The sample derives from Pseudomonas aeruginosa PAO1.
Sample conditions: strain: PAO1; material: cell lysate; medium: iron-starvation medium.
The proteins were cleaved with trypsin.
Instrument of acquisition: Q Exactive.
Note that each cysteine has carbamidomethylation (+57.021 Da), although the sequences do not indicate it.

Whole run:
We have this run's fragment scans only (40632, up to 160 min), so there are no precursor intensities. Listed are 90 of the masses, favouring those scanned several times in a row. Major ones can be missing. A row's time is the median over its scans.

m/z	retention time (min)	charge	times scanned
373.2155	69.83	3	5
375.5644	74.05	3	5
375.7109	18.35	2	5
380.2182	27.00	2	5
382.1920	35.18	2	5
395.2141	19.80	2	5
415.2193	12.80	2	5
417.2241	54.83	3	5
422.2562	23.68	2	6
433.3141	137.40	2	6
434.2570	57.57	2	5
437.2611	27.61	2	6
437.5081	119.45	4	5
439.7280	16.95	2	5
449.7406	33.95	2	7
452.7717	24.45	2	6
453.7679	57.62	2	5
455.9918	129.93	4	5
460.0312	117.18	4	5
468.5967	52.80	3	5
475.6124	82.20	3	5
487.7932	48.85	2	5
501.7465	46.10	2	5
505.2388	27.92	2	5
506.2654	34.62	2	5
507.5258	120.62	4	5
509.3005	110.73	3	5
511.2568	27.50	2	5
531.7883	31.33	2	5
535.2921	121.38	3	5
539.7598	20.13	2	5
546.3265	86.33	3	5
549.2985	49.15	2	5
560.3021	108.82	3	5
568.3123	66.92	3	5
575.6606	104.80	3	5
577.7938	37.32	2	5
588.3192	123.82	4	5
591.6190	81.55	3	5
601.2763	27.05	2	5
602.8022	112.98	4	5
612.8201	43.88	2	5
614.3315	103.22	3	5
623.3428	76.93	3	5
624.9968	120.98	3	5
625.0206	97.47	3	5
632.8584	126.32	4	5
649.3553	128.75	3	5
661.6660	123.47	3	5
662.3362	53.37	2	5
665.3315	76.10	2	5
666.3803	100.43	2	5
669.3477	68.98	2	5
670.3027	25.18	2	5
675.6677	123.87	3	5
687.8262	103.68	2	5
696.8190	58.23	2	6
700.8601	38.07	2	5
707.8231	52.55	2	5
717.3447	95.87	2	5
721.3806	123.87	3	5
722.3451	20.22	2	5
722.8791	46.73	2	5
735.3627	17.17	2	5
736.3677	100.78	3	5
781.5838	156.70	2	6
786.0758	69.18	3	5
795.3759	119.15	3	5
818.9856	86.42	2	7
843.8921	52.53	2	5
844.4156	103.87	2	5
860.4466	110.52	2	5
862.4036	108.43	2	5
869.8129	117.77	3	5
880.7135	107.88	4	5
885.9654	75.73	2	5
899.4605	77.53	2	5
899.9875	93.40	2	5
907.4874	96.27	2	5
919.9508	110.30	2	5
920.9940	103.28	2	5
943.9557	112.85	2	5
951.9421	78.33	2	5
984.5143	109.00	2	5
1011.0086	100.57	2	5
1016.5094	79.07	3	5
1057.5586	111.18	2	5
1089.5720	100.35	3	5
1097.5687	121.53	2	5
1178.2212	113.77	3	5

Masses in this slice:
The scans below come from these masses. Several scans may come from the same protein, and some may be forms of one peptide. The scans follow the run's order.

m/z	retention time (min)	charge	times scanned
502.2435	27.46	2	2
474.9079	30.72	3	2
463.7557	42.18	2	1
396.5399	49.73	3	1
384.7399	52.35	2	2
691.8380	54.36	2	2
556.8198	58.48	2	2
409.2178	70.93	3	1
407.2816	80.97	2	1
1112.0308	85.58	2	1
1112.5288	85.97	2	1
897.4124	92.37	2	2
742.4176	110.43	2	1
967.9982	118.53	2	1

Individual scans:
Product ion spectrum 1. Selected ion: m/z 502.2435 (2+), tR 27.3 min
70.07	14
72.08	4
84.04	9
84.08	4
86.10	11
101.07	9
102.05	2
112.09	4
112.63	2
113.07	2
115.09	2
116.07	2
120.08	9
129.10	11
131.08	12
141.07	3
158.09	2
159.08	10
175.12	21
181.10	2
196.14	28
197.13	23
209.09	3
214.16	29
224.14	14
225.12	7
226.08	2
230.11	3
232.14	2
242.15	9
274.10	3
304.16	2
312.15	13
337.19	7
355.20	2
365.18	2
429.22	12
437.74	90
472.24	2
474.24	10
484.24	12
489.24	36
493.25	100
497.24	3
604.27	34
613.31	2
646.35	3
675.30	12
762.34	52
Hits:
1) QLSADGQER	almost certain, 99%
From: AMB antimetabolite synthetase AmbB (ambB, Q9I1H0)
Fragment matches: [(175.12, "y1+"), (304.16, "y2+"), (489.24, "y4+"), (604.27, "y5+"), (675.30, "y6+"), (762.34, "y7+"), (242.15, "b2+"), (158.09, "y1-NH3+"), (224.14, "b2-H2O+"), (225.12, "b2-NH3+"), (312.15, "b3-NH3+"), (497.24, "b5-H2O+"), (101.07, "a1+"), (214.16, "a2+"), (131.08, "internal-SA-CO"), (141.07, "internal-SA-H2O"), (159.08, "internal-SA"), (274.10, "internal-SAD"), (84.04, "imm E-H2O"), (86.10, "imm L/I"), (102.05, "imm E"), (112.09, "imm R-NH3")]

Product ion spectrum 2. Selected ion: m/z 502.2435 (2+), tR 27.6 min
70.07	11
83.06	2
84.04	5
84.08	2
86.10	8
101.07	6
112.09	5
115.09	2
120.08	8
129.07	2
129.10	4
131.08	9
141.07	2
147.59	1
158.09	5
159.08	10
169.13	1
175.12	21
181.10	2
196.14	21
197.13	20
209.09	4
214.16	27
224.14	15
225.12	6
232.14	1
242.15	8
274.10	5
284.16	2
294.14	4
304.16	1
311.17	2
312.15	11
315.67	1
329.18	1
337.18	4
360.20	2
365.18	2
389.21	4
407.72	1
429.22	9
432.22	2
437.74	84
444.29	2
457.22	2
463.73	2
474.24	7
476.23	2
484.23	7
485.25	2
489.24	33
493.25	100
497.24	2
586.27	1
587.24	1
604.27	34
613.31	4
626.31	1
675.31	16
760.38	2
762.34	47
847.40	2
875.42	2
Same precursor as scan 1 and at about the same time. Recurring here: scan 1's b2+, y1+, y2+, y4+, y5+, y6+ and y7+.
Hits:
1) QLSADGQER	almost certain, 99%
From: AMB antimetabolite synthetase AmbB (ambB, Q9I1H0)
Fragment matches: [(175.12, "y1+"), (304.16, "y2+"), (432.22, "y3+"), (489.24, "y4+"), (604.27, "y5+"), (675.31, "y6+"), (762.34, "y7+"), (875.42, "y8+"), (242.15, "b2+"), (329.18, "b3+"), (158.09, "y1-NH3+"), (587.24, "y5-NH3+"), (224.14, "b2-H2O+"), (225.12, "b2-NH3+"), (311.17, "b3-H2O+"), (312.15, "b3-NH3+"), (497.24, "b5-H2O+"), (101.07, "a1+"), (214.16, "a2+"), (131.08, "internal-SA-CO"), (141.07, "internal-SA-H2O"), (159.08, "internal-SA"), (274.10, "internal-SAD"), (84.04, "imm E-H2O"), (86.10, "imm L/I"), (112.09, "imm R-NH3")]

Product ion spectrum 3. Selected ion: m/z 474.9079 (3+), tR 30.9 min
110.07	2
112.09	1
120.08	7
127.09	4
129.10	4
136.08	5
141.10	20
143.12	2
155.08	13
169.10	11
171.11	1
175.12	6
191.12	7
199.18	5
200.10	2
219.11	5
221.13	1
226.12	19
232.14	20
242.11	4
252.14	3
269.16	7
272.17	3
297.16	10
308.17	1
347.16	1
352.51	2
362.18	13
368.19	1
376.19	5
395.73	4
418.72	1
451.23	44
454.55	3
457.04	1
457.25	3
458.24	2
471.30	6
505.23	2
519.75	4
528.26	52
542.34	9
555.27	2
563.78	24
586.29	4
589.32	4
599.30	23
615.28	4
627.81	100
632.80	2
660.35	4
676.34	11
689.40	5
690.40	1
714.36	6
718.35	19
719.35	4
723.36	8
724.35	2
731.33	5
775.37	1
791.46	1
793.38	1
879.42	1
Hits:
1) APGAAPARPEESGGR	almost certain, 99%
From: AMB antimetabolite synthetase AmbB (ambB, Q9I1H0)
Fragment matches: [(175.12, "y1+"), (232.14, "y2+"), (376.19, "y4+"), (505.23, "y5+"), (731.33, "y7+"), (528.26, "y10++"), (563.78, "y11++"), (599.30, "y12++"), (627.81, "y13++"), (676.34, "y14++"), (169.10, "b2+"), (226.12, "b3+"), (297.16, "b4+"), (368.19, "b5+"), (519.75, "y10-NH3++"), (555.27, "y11-NH3++"), (451.23, "b10-NH3++"), (141.10, "a2+"), (269.16, "a4+"), (127.09, "internal-PG-CO"), (155.08, "internal-PG"), (200.10, "internal-GAA"), (112.09, "imm R-NH3")]

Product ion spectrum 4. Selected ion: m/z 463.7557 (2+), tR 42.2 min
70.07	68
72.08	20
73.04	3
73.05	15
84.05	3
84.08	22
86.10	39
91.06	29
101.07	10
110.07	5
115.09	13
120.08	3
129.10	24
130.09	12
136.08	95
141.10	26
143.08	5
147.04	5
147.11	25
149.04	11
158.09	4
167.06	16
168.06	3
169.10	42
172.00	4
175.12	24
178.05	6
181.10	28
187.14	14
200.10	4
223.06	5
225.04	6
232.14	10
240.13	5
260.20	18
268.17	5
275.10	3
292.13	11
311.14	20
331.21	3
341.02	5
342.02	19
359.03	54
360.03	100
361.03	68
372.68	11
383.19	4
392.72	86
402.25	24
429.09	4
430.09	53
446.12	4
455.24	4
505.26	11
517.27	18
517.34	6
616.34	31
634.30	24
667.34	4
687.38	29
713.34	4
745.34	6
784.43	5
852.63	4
Hits:
1) AAPAVDAGVR	almost certain, 99%
From: AMB antimetabolite synthetase AmbB (ambB, Q9I1H0)
Fragment matches: [(175.12, "y1+"), (331.21, "y3+"), (402.25, "y4+"), (517.27, "y5+"), (616.34, "y6+"), (687.38, "y7+"), (784.43, "y8+"), (392.72, "y8++"), (143.08, "b2+"), (240.13, "b3+"), (158.09, "y1-NH3+"), (115.09, "a2+"), (455.24, "p-NH3++"), (268.17, "internal-PAV"), (383.19, "internal-PAVD"), (70.07, "imm P"), (72.08, "imm V")]

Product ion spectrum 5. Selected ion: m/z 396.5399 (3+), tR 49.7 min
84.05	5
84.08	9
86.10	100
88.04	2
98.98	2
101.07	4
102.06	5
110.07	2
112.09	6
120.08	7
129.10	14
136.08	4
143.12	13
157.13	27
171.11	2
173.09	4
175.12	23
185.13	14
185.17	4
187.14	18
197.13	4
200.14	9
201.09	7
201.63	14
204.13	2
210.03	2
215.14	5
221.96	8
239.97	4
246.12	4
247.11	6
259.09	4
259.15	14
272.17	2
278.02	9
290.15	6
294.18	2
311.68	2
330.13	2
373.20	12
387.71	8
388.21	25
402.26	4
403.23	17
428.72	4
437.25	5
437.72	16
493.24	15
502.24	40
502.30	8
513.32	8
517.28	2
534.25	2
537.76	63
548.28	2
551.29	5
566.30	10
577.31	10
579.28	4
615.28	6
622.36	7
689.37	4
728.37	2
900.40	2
Hits:
1) LAEELDDARR	almost certain, 99%
From: AMB antimetabolite synthetase AmbB (ambB, Q9I1H0)
Fragment matches: [(175.12, "y1+"), (402.26, "y3+"), (201.63, "y3++"), (517.28, "y4+"), (259.15, "y4++"), (373.20, "y6++"), (437.72, "y7++"), (502.24, "y8++"), (537.76, "y9++"), (185.13, "b2+"), (615.28, "y5-NH3+"), (728.37, "y6-NH3+"), (428.72, "y7-H2O++"), (493.24, "y8-H2O++"), (157.13, "a2+"), (173.09, "internal-AE-CO"), (201.09, "internal-AE"), (259.09, "internal-EE"), (330.13, "internal-AEE"), (84.05, "imm E-H2O"), (86.10, "imm L/I"), (88.04, "imm D"), (102.06, "imm E"), (112.09, "imm R-NH3")]

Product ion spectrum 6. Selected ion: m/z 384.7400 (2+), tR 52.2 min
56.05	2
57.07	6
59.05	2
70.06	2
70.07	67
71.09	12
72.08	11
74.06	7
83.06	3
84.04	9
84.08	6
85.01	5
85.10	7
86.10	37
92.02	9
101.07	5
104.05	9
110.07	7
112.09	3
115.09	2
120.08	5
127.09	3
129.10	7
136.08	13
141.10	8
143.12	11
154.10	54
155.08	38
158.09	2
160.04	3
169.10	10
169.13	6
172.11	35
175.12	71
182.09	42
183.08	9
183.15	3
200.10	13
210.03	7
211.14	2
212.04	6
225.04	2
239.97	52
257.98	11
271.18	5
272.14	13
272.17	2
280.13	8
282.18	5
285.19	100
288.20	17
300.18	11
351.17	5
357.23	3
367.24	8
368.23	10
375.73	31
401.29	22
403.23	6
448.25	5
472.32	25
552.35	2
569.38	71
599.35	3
Hits:
1) QAPALLR	almost certain, 99%
From: AMB antimetabolite synthetase AmbB (ambB, Q9I1H0)
Fragment matches: [(175.12, "y1+"), (288.20, "y2+"), (401.29, "y3+"), (472.32, "y4+"), (569.38, "y5+"), (285.19, "y5++"), (200.10, "b2+"), (158.09, "y1-NH3+"), (271.18, "y2-NH3+"), (552.35, "y5-NH3+"), (182.09, "b2-H2O+"), (183.08, "b2-NH3+"), (280.13, "b3-NH3+"), (351.17, "b4-NH3+"), (101.07, "a1+"), (172.11, "a2+"), (375.73, "p-H2O++"), (141.10, "internal-AP-CO"), (169.10, "internal-AP"), (282.18, "internal-PAL"), (70.07, "imm P"), (84.04, "imm Q-NH3"), (86.10, "imm L/I"), (112.09, "imm R-NH3")]

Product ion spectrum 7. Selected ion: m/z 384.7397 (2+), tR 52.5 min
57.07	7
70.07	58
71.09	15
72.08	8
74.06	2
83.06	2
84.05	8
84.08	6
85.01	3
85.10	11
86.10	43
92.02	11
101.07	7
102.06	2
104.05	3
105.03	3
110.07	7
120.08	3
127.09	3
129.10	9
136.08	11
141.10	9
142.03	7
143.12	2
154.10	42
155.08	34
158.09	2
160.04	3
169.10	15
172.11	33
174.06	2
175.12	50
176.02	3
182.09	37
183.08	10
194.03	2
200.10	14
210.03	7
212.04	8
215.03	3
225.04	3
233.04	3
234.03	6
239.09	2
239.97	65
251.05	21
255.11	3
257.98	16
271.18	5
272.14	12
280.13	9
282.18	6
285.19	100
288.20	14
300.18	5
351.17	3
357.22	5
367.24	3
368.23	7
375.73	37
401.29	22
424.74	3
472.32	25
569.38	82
Same precursor as scan 6 and at about the same time. Shared peaks include that scan's b2+, y1+, y2+, y3+, y4+, y5+ and y5++.
Hits:
1) QAPALLR	almost certain, 99%
From: AMB antimetabolite synthetase AmbB (ambB, Q9I1H0)
Fragment matches: [(175.12, "y1+"), (288.20, "y2+"), (401.29, "y3+"), (472.32, "y4+"), (569.38, "y5+"), (285.19, "y5++"), (200.10, "b2+"), (158.09, "y1-NH3+"), (271.18, "y2-NH3+"), (182.09, "b2-H2O+"), (183.08, "b2-NH3+"), (280.13, "b3-NH3+"), (351.17, "b4-NH3+"), (101.07, "a1+"), (172.11, "a2+"), (375.73, "p-H2O++"), (141.10, "internal-AP-CO"), (169.10, "internal-AP"), (282.18, "internal-PAL"), (70.07, "imm P"), (84.05, "imm Q-NH3"), (86.10, "imm L/I")]

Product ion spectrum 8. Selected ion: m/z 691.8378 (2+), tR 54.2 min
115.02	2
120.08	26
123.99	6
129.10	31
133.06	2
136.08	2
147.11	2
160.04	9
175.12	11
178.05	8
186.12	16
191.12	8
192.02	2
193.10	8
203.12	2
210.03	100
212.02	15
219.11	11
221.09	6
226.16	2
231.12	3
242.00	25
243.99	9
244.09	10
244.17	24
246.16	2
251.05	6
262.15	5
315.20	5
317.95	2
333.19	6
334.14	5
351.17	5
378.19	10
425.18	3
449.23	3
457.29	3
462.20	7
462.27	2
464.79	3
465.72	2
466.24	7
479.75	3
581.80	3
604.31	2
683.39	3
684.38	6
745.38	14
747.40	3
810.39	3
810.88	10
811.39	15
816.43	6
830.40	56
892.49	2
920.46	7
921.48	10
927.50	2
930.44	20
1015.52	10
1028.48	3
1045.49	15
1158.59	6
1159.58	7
Hits:
1) GYFGKPEQTAER	almost certain, 99%
From: AMB antimetabolite synthetase AmbB (ambB, Q9I1H0)
Fragment matches: [(175.12, "y1+"), (604.31, "y5+"), (830.40, "y7+"), (479.75, "y8++"), (1015.52, "y9+"), (581.80, "y10++"), (221.09, "b2+"), (425.18, "b4+"), (193.10, "a2+"), (333.19, "internal-FGK"), (120.08, "imm F"), (136.08, "imm Y")]

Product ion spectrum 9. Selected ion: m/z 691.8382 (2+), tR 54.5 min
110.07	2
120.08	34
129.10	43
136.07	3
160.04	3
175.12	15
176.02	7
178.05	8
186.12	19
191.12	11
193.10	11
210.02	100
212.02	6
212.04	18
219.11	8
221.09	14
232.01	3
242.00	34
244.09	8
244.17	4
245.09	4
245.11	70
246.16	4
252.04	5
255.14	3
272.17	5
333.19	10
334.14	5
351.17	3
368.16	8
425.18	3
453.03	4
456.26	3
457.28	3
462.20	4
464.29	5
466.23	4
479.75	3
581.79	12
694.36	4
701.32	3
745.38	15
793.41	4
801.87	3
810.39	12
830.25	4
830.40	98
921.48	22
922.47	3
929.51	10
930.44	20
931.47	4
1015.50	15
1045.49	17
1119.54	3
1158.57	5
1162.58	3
Same precursor as scan 8 and at about the same time. The peaks in common include scan 8's b2+, b4+, y1+, y7+, y8++, y9+ and y10++.
Hits:
1) GYFGKPEQTAER	highly likely, 90%
From: AMB antimetabolite synthetase AmbB (ambB, Q9I1H0)
Fragment matches: [(175.12, "y1+"), (830.40, "y7+"), (479.75, "y8++"), (1015.50, "y9+"), (1162.58, "y10+"), (581.79, "y10++"), (221.09, "b2+"), (368.16, "b3+"), (425.18, "b4+"), (193.10, "a2+"), (333.19, "internal-FGK"), (120.08, "imm F"), (136.07, "imm Y")]

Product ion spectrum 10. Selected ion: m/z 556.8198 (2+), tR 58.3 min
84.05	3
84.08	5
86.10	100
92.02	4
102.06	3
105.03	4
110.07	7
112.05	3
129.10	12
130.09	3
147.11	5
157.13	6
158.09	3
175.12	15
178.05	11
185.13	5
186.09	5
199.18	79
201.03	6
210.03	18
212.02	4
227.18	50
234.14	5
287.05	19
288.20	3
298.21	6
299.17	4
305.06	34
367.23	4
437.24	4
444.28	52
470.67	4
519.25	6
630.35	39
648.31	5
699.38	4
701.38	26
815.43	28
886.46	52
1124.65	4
Hits:
1) LLANAGEPISK	almost certain, 99%
From: AMB antimetabolite synthetase AmbB (ambB, Q9I1H0)
Fragment matches: [(147.11, "y1+"), (234.14, "y2+"), (444.28, "y4+"), (630.35, "y6+"), (701.38, "y7+"), (815.43, "y8+"), (886.46, "y9+"), (227.18, "b2+"), (298.21, "b3+"), (129.10, "y1-H2O+"), (130.09, "y1-NH3+"), (199.18, "a2+"), (157.13, "internal-LA-CO"), (158.09, "internal-AN-CO"), (185.13, "internal-LA"), (186.09, "internal-AN"), (299.17, "internal-LAN"), (84.05, "imm E-H2O"), (84.08, "imm K-NH3"), (86.10, "imm L/I"), (102.06, "imm E")]

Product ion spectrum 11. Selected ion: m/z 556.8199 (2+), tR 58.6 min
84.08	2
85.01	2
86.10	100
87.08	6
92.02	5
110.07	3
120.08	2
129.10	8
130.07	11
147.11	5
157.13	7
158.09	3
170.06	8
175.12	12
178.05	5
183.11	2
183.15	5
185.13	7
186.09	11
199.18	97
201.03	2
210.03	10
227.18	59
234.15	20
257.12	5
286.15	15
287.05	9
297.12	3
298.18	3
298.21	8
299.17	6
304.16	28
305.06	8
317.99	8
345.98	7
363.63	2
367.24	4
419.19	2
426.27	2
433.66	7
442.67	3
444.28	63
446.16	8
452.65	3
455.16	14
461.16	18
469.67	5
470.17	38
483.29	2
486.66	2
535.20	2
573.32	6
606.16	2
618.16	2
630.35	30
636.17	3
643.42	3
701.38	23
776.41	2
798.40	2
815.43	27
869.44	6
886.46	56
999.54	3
The same precursor as scan 10 and at about the same time. Recurring here: that scan's b3+, y1+, y2+, y4+, y6+, y7+, y8+ and y9+.
Hits:
1) LLANAGEPISK	almost certain, 99%
From: AMB antimetabolite synthetase AmbB (ambB, Q9I1H0)
Fragment matches: [(147.11, "y1+"), (234.15, "y2+"), (444.28, "y4+"), (573.32, "y5+"), (630.35, "y6+"), (701.38, "y7+"), (815.43, "y8+"), (886.46, "y9+"), (999.54, "y10+"), (227.18, "b2+"), (298.21, "b3+"), (483.29, "b5+"), (129.10, "y1-H2O+"), (426.27, "y4-H2O+"), (798.40, "y8-NH3+"), (869.44, "y9-NH3+"), (199.18, "a2+"), (157.13, "internal-LA-CO"), (158.09, "internal-AN-CO"), (185.13, "internal-LA"), (186.09, "internal-AN"), (257.12, "internal-ANA"), (298.18, "internal-PIS"), (299.17, "internal-LAN"), (84.08, "imm K-NH3"), (86.10, "imm L/I")]

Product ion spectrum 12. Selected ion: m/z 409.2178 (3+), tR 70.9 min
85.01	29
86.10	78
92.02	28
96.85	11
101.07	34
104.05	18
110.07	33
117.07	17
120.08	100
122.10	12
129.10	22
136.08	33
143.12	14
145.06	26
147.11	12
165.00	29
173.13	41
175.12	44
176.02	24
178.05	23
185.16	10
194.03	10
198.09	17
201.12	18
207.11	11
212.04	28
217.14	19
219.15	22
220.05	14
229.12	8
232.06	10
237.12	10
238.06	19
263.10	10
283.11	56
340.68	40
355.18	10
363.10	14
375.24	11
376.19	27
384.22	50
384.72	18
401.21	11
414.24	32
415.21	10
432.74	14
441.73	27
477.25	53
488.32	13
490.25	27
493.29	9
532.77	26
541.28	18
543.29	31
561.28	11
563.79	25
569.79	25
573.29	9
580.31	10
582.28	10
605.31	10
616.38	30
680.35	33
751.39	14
Hits:
1) VFDLAHEAPAR	almost certain, 99%
From: AMB antimetabolite synthetase AmbB (ambB, Q9I1H0)
Fragment matches: [(175.12, "y1+"), (414.24, "y4+"), (543.29, "y5+"), (680.35, "y6+"), (340.68, "y6++"), (751.39, "y7+"), (376.19, "y7++"), (432.74, "y8++"), (490.25, "y9++"), (563.79, "y10++"), (219.15, "a2+"), (86.10, "imm L/I"), (110.07, "imm H"), (120.08, "imm F")]

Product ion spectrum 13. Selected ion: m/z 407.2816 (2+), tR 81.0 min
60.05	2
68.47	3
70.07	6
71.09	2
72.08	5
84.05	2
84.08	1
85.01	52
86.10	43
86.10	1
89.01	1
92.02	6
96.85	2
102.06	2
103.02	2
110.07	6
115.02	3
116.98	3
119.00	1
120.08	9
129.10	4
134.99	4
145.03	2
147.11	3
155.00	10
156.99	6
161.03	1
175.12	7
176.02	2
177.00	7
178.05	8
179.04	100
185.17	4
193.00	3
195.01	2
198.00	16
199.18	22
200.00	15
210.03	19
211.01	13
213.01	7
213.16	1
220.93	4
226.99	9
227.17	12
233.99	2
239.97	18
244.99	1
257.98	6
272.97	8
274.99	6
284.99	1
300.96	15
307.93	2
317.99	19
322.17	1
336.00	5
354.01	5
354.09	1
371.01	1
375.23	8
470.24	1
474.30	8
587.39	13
Hits:
1) LLLVVTR	highly likely, 85%
From: AMB antimetabolite synthetase AmbB (ambB, Q9I1H0)
Fragment matches: [(175.12, "y1+"), (375.23, "y3+"), (474.30, "y4+"), (587.39, "y5+"), (227.17, "b2+"), (199.18, "a2+"), (72.08, "imm V"), (86.10, "imm L/I")]

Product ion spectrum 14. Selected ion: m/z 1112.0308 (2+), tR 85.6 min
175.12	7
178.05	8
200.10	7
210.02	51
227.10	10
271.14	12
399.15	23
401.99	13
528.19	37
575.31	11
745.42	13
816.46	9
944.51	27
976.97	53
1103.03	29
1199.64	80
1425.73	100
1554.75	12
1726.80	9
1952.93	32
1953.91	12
Hits:
1) QAAPEGDEPEPSAGAAGLSLAER	almost certain, 99%
From: AMB antimetabolite synthetase AmbB (ambB, Q9I1H0)
Fragment matches: [(175.12, "y1+"), (575.31, "y5+"), (745.42, "y7+"), (816.46, "y8+"), (944.51, "y10+"), (1199.64, "y13+"), (1425.73, "y15+"), (1554.75, "y16+"), (1726.80, "y18+"), (1952.93, "y20+"), (976.97, "y20++"), (200.10, "b2+"), (271.14, "b3+"), (1103.03, "p-H2O++"), (227.10, "internal-PE"), (399.15, "internal-PEGD"), (528.19, "internal-PEGDE")]

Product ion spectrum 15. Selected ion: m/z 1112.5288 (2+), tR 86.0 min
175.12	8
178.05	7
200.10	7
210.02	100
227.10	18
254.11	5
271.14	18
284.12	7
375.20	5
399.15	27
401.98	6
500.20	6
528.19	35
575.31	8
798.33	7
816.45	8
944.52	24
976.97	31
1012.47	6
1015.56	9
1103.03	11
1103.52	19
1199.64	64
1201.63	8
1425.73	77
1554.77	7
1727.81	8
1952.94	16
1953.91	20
Hits:
1) QAAPEGDEPEPSAGAAGLSLAER with an M+1 precursor	almost certain, 99%
From: AMB antimetabolite synthetase AmbB (ambB, Q9I1H0)
Fragment matches: [(175.12, "y1+"), (375.20, "y3+"), (575.31, "y5+"), (816.45, "y8+"), (944.52, "y10+"), (1015.56, "y11+"), (1199.64, "y13+"), (1425.73, "y15+"), (1554.77, "y16+"), (1952.94, "y20+"), (976.97, "y20++"), (1012.47, "y21++"), (200.10, "b2+"), (271.14, "b3+"), (798.33, "b8+"), (254.11, "b3-NH3+"), (1103.03, "p-H2O++"), (1103.52, "p-NH3++"), (227.10, "internal-PE"), (284.12, "internal-PEG"), (399.15, "internal-PEGD"), (528.19, "internal-PEGDE")]

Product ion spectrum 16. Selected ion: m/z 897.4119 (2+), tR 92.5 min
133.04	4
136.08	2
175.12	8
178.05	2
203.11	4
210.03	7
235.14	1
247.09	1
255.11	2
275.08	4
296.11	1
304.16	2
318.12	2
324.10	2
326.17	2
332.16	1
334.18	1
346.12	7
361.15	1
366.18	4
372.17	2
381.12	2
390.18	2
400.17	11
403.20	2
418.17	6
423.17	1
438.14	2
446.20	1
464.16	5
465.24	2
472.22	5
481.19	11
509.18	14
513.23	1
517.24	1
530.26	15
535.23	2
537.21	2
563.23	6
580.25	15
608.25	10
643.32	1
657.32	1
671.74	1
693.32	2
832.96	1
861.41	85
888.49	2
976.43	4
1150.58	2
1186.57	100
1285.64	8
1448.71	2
Hits:
1) AGGCYVPLDPAYPEER	almost certain, 99%
From: AMB antimetabolite synthetase AmbB (ambB, Q9I1H0)
Fragment matches: [(175.12, "y1+"), (304.16, "y2+"), (530.26, "y4+"), (693.32, "y5+"), (861.41, "y7+"), (976.43, "y8+"), (1186.57, "y10+"), (1285.64, "y11+"), (643.32, "y11++"), (1448.71, "y12+"), (346.12, "b4+"), (509.18, "b5+"), (608.25, "b6+"), (513.23, "y4-NH3+"), (318.12, "a4+"), (481.19, "a5+"), (580.25, "a6+"), (275.08, "internal-GGC"), (296.11, "internal-CY-CO"), (324.10, "internal-CY"), (326.17, "internal-PLD"), (332.16, "internal-PAY"), (381.12, "internal-GCY"), (423.17, "internal-CYV"), (438.14, "internal-GGCY"), (657.32, "internal-PLDPAY"), (133.04, "imm C(cam)"), (136.08, "imm Y")]

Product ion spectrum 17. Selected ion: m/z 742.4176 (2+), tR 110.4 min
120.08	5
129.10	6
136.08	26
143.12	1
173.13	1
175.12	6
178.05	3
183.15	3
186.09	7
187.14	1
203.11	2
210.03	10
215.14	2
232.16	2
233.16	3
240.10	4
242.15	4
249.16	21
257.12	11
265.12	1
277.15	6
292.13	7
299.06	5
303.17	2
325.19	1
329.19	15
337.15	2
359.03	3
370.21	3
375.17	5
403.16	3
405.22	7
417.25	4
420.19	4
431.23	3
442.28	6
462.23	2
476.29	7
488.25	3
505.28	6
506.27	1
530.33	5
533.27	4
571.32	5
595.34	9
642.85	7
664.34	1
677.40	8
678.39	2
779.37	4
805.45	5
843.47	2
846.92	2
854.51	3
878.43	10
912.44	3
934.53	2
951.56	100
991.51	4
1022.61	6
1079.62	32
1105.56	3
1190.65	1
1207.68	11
Hits:
1) YLQGAPLGLELPGR	almost certain, 99%
From: AMB antimetabolite synthetase AmbB (ambB, Q9I1H0)
Fragment matches: [(175.12, "y1+"), (329.19, "y3+"), (442.28, "y4+"), (571.32, "y5+"), (854.51, "y8+"), (951.56, "y9+"), (476.29, "y9++"), (1022.61, "y10+"), (1079.62, "y11+"), (1207.68, "y12+"), (277.15, "b2+"), (405.22, "b3+"), (462.23, "b4+"), (533.27, "b5+"), (934.53, "y9-NH3+"), (1190.65, "y12-NH3+"), (595.34, "y12-H2O++"), (249.16, "a2+"), (186.09, "internal-QG"), (242.15, "internal-LQ"), (257.12, "internal-QGA"), (370.21, "internal-LQGA"), (136.08, "imm Y")]

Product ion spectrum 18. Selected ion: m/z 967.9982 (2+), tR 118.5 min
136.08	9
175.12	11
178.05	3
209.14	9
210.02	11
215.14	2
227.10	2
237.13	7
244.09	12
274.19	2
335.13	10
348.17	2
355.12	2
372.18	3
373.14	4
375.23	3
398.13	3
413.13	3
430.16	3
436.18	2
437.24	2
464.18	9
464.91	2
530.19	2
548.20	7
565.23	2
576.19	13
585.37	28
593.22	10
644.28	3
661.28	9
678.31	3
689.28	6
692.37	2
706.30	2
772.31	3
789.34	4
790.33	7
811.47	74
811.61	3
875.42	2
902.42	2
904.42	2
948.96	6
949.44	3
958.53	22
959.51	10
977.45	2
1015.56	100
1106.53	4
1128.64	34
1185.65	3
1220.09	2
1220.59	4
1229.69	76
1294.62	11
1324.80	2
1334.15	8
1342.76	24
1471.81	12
Hits:
1) YGNEEITLGFPEPITVR	almost certain, 99%
From: AMB antimetabolite synthetase AmbB (ambB, Q9I1H0)
Fragment matches: [(175.12, "y1+"), (274.19, "y2+"), (375.23, "y3+"), (585.37, "y5+"), (811.47, "y7+"), (958.53, "y8+"), (1015.56, "y9+"), (1128.64, "y10+"), (1229.69, "y11+"), (1342.76, "y12+"), (1471.81, "y13+"), (335.13, "b3+"), (464.18, "b4+"), (593.22, "b5+"), (706.30, "b6+"), (977.45, "b9+"), (576.19, "b5-NH3+"), (689.28, "b6-NH3+"), (789.34, "b7-H2O+"), (790.33, "b7-NH3+"), (902.42, "b8-H2O+"), (436.18, "a4+"), (678.31, "a6+"), (215.14, "internal-IT"), (227.10, "internal-PE"), (244.09, "internal-NE"), (355.12, "internal-NEE-H2O"), (372.18, "internal-EEI"), (373.14, "internal-NEE"), (430.16, "internal-GNEE"), (437.24, "internal-PEPI"), (136.08, "imm Y")]

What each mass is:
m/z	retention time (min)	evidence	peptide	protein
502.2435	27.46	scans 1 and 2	QLSADGQER	ambB
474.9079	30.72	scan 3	APGAAPARPEESGGR	ambB
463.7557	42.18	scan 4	AAPAVDAGVR	ambB
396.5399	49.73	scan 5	LAEELDDARR	ambB
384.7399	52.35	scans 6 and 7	QAPALLR	ambB
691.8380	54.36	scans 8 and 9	GYFGKPEQTAER	ambB
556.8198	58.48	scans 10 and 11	LLANAGEPISK	ambB
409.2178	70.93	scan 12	VFDLAHEAPAR	ambB
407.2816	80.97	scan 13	LLLVVTR	ambB
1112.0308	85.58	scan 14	QAAPEGDEPEPSAGAAGLSLAER	ambB
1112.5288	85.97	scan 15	QAAPEGDEPEPSAGAAGLSLAER with an M+1 precursor	ambB
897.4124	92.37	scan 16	AGGCYVPLDPAYPEER	ambB
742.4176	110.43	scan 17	YLQGAPLGLELPGR	ambB
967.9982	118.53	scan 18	YGNEEITLGFPEPITVR	ambB

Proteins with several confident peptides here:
- Scans 1, 2, 3, 4, 5, 6, 7, 8, 9, 10, 11, 12, 13, 14, 15, 16, 17 and 18: 13 peptides of AMB antimetabolite synthetase AmbB (ambB, Q9I1H0). These scans cover residues 34-47, 85-101, 104-110, 126-144, 312-327, 584-595, 807-829, 923-940, 1017-1031, 1167-1176 and 1229-1239 of its 1249 residues.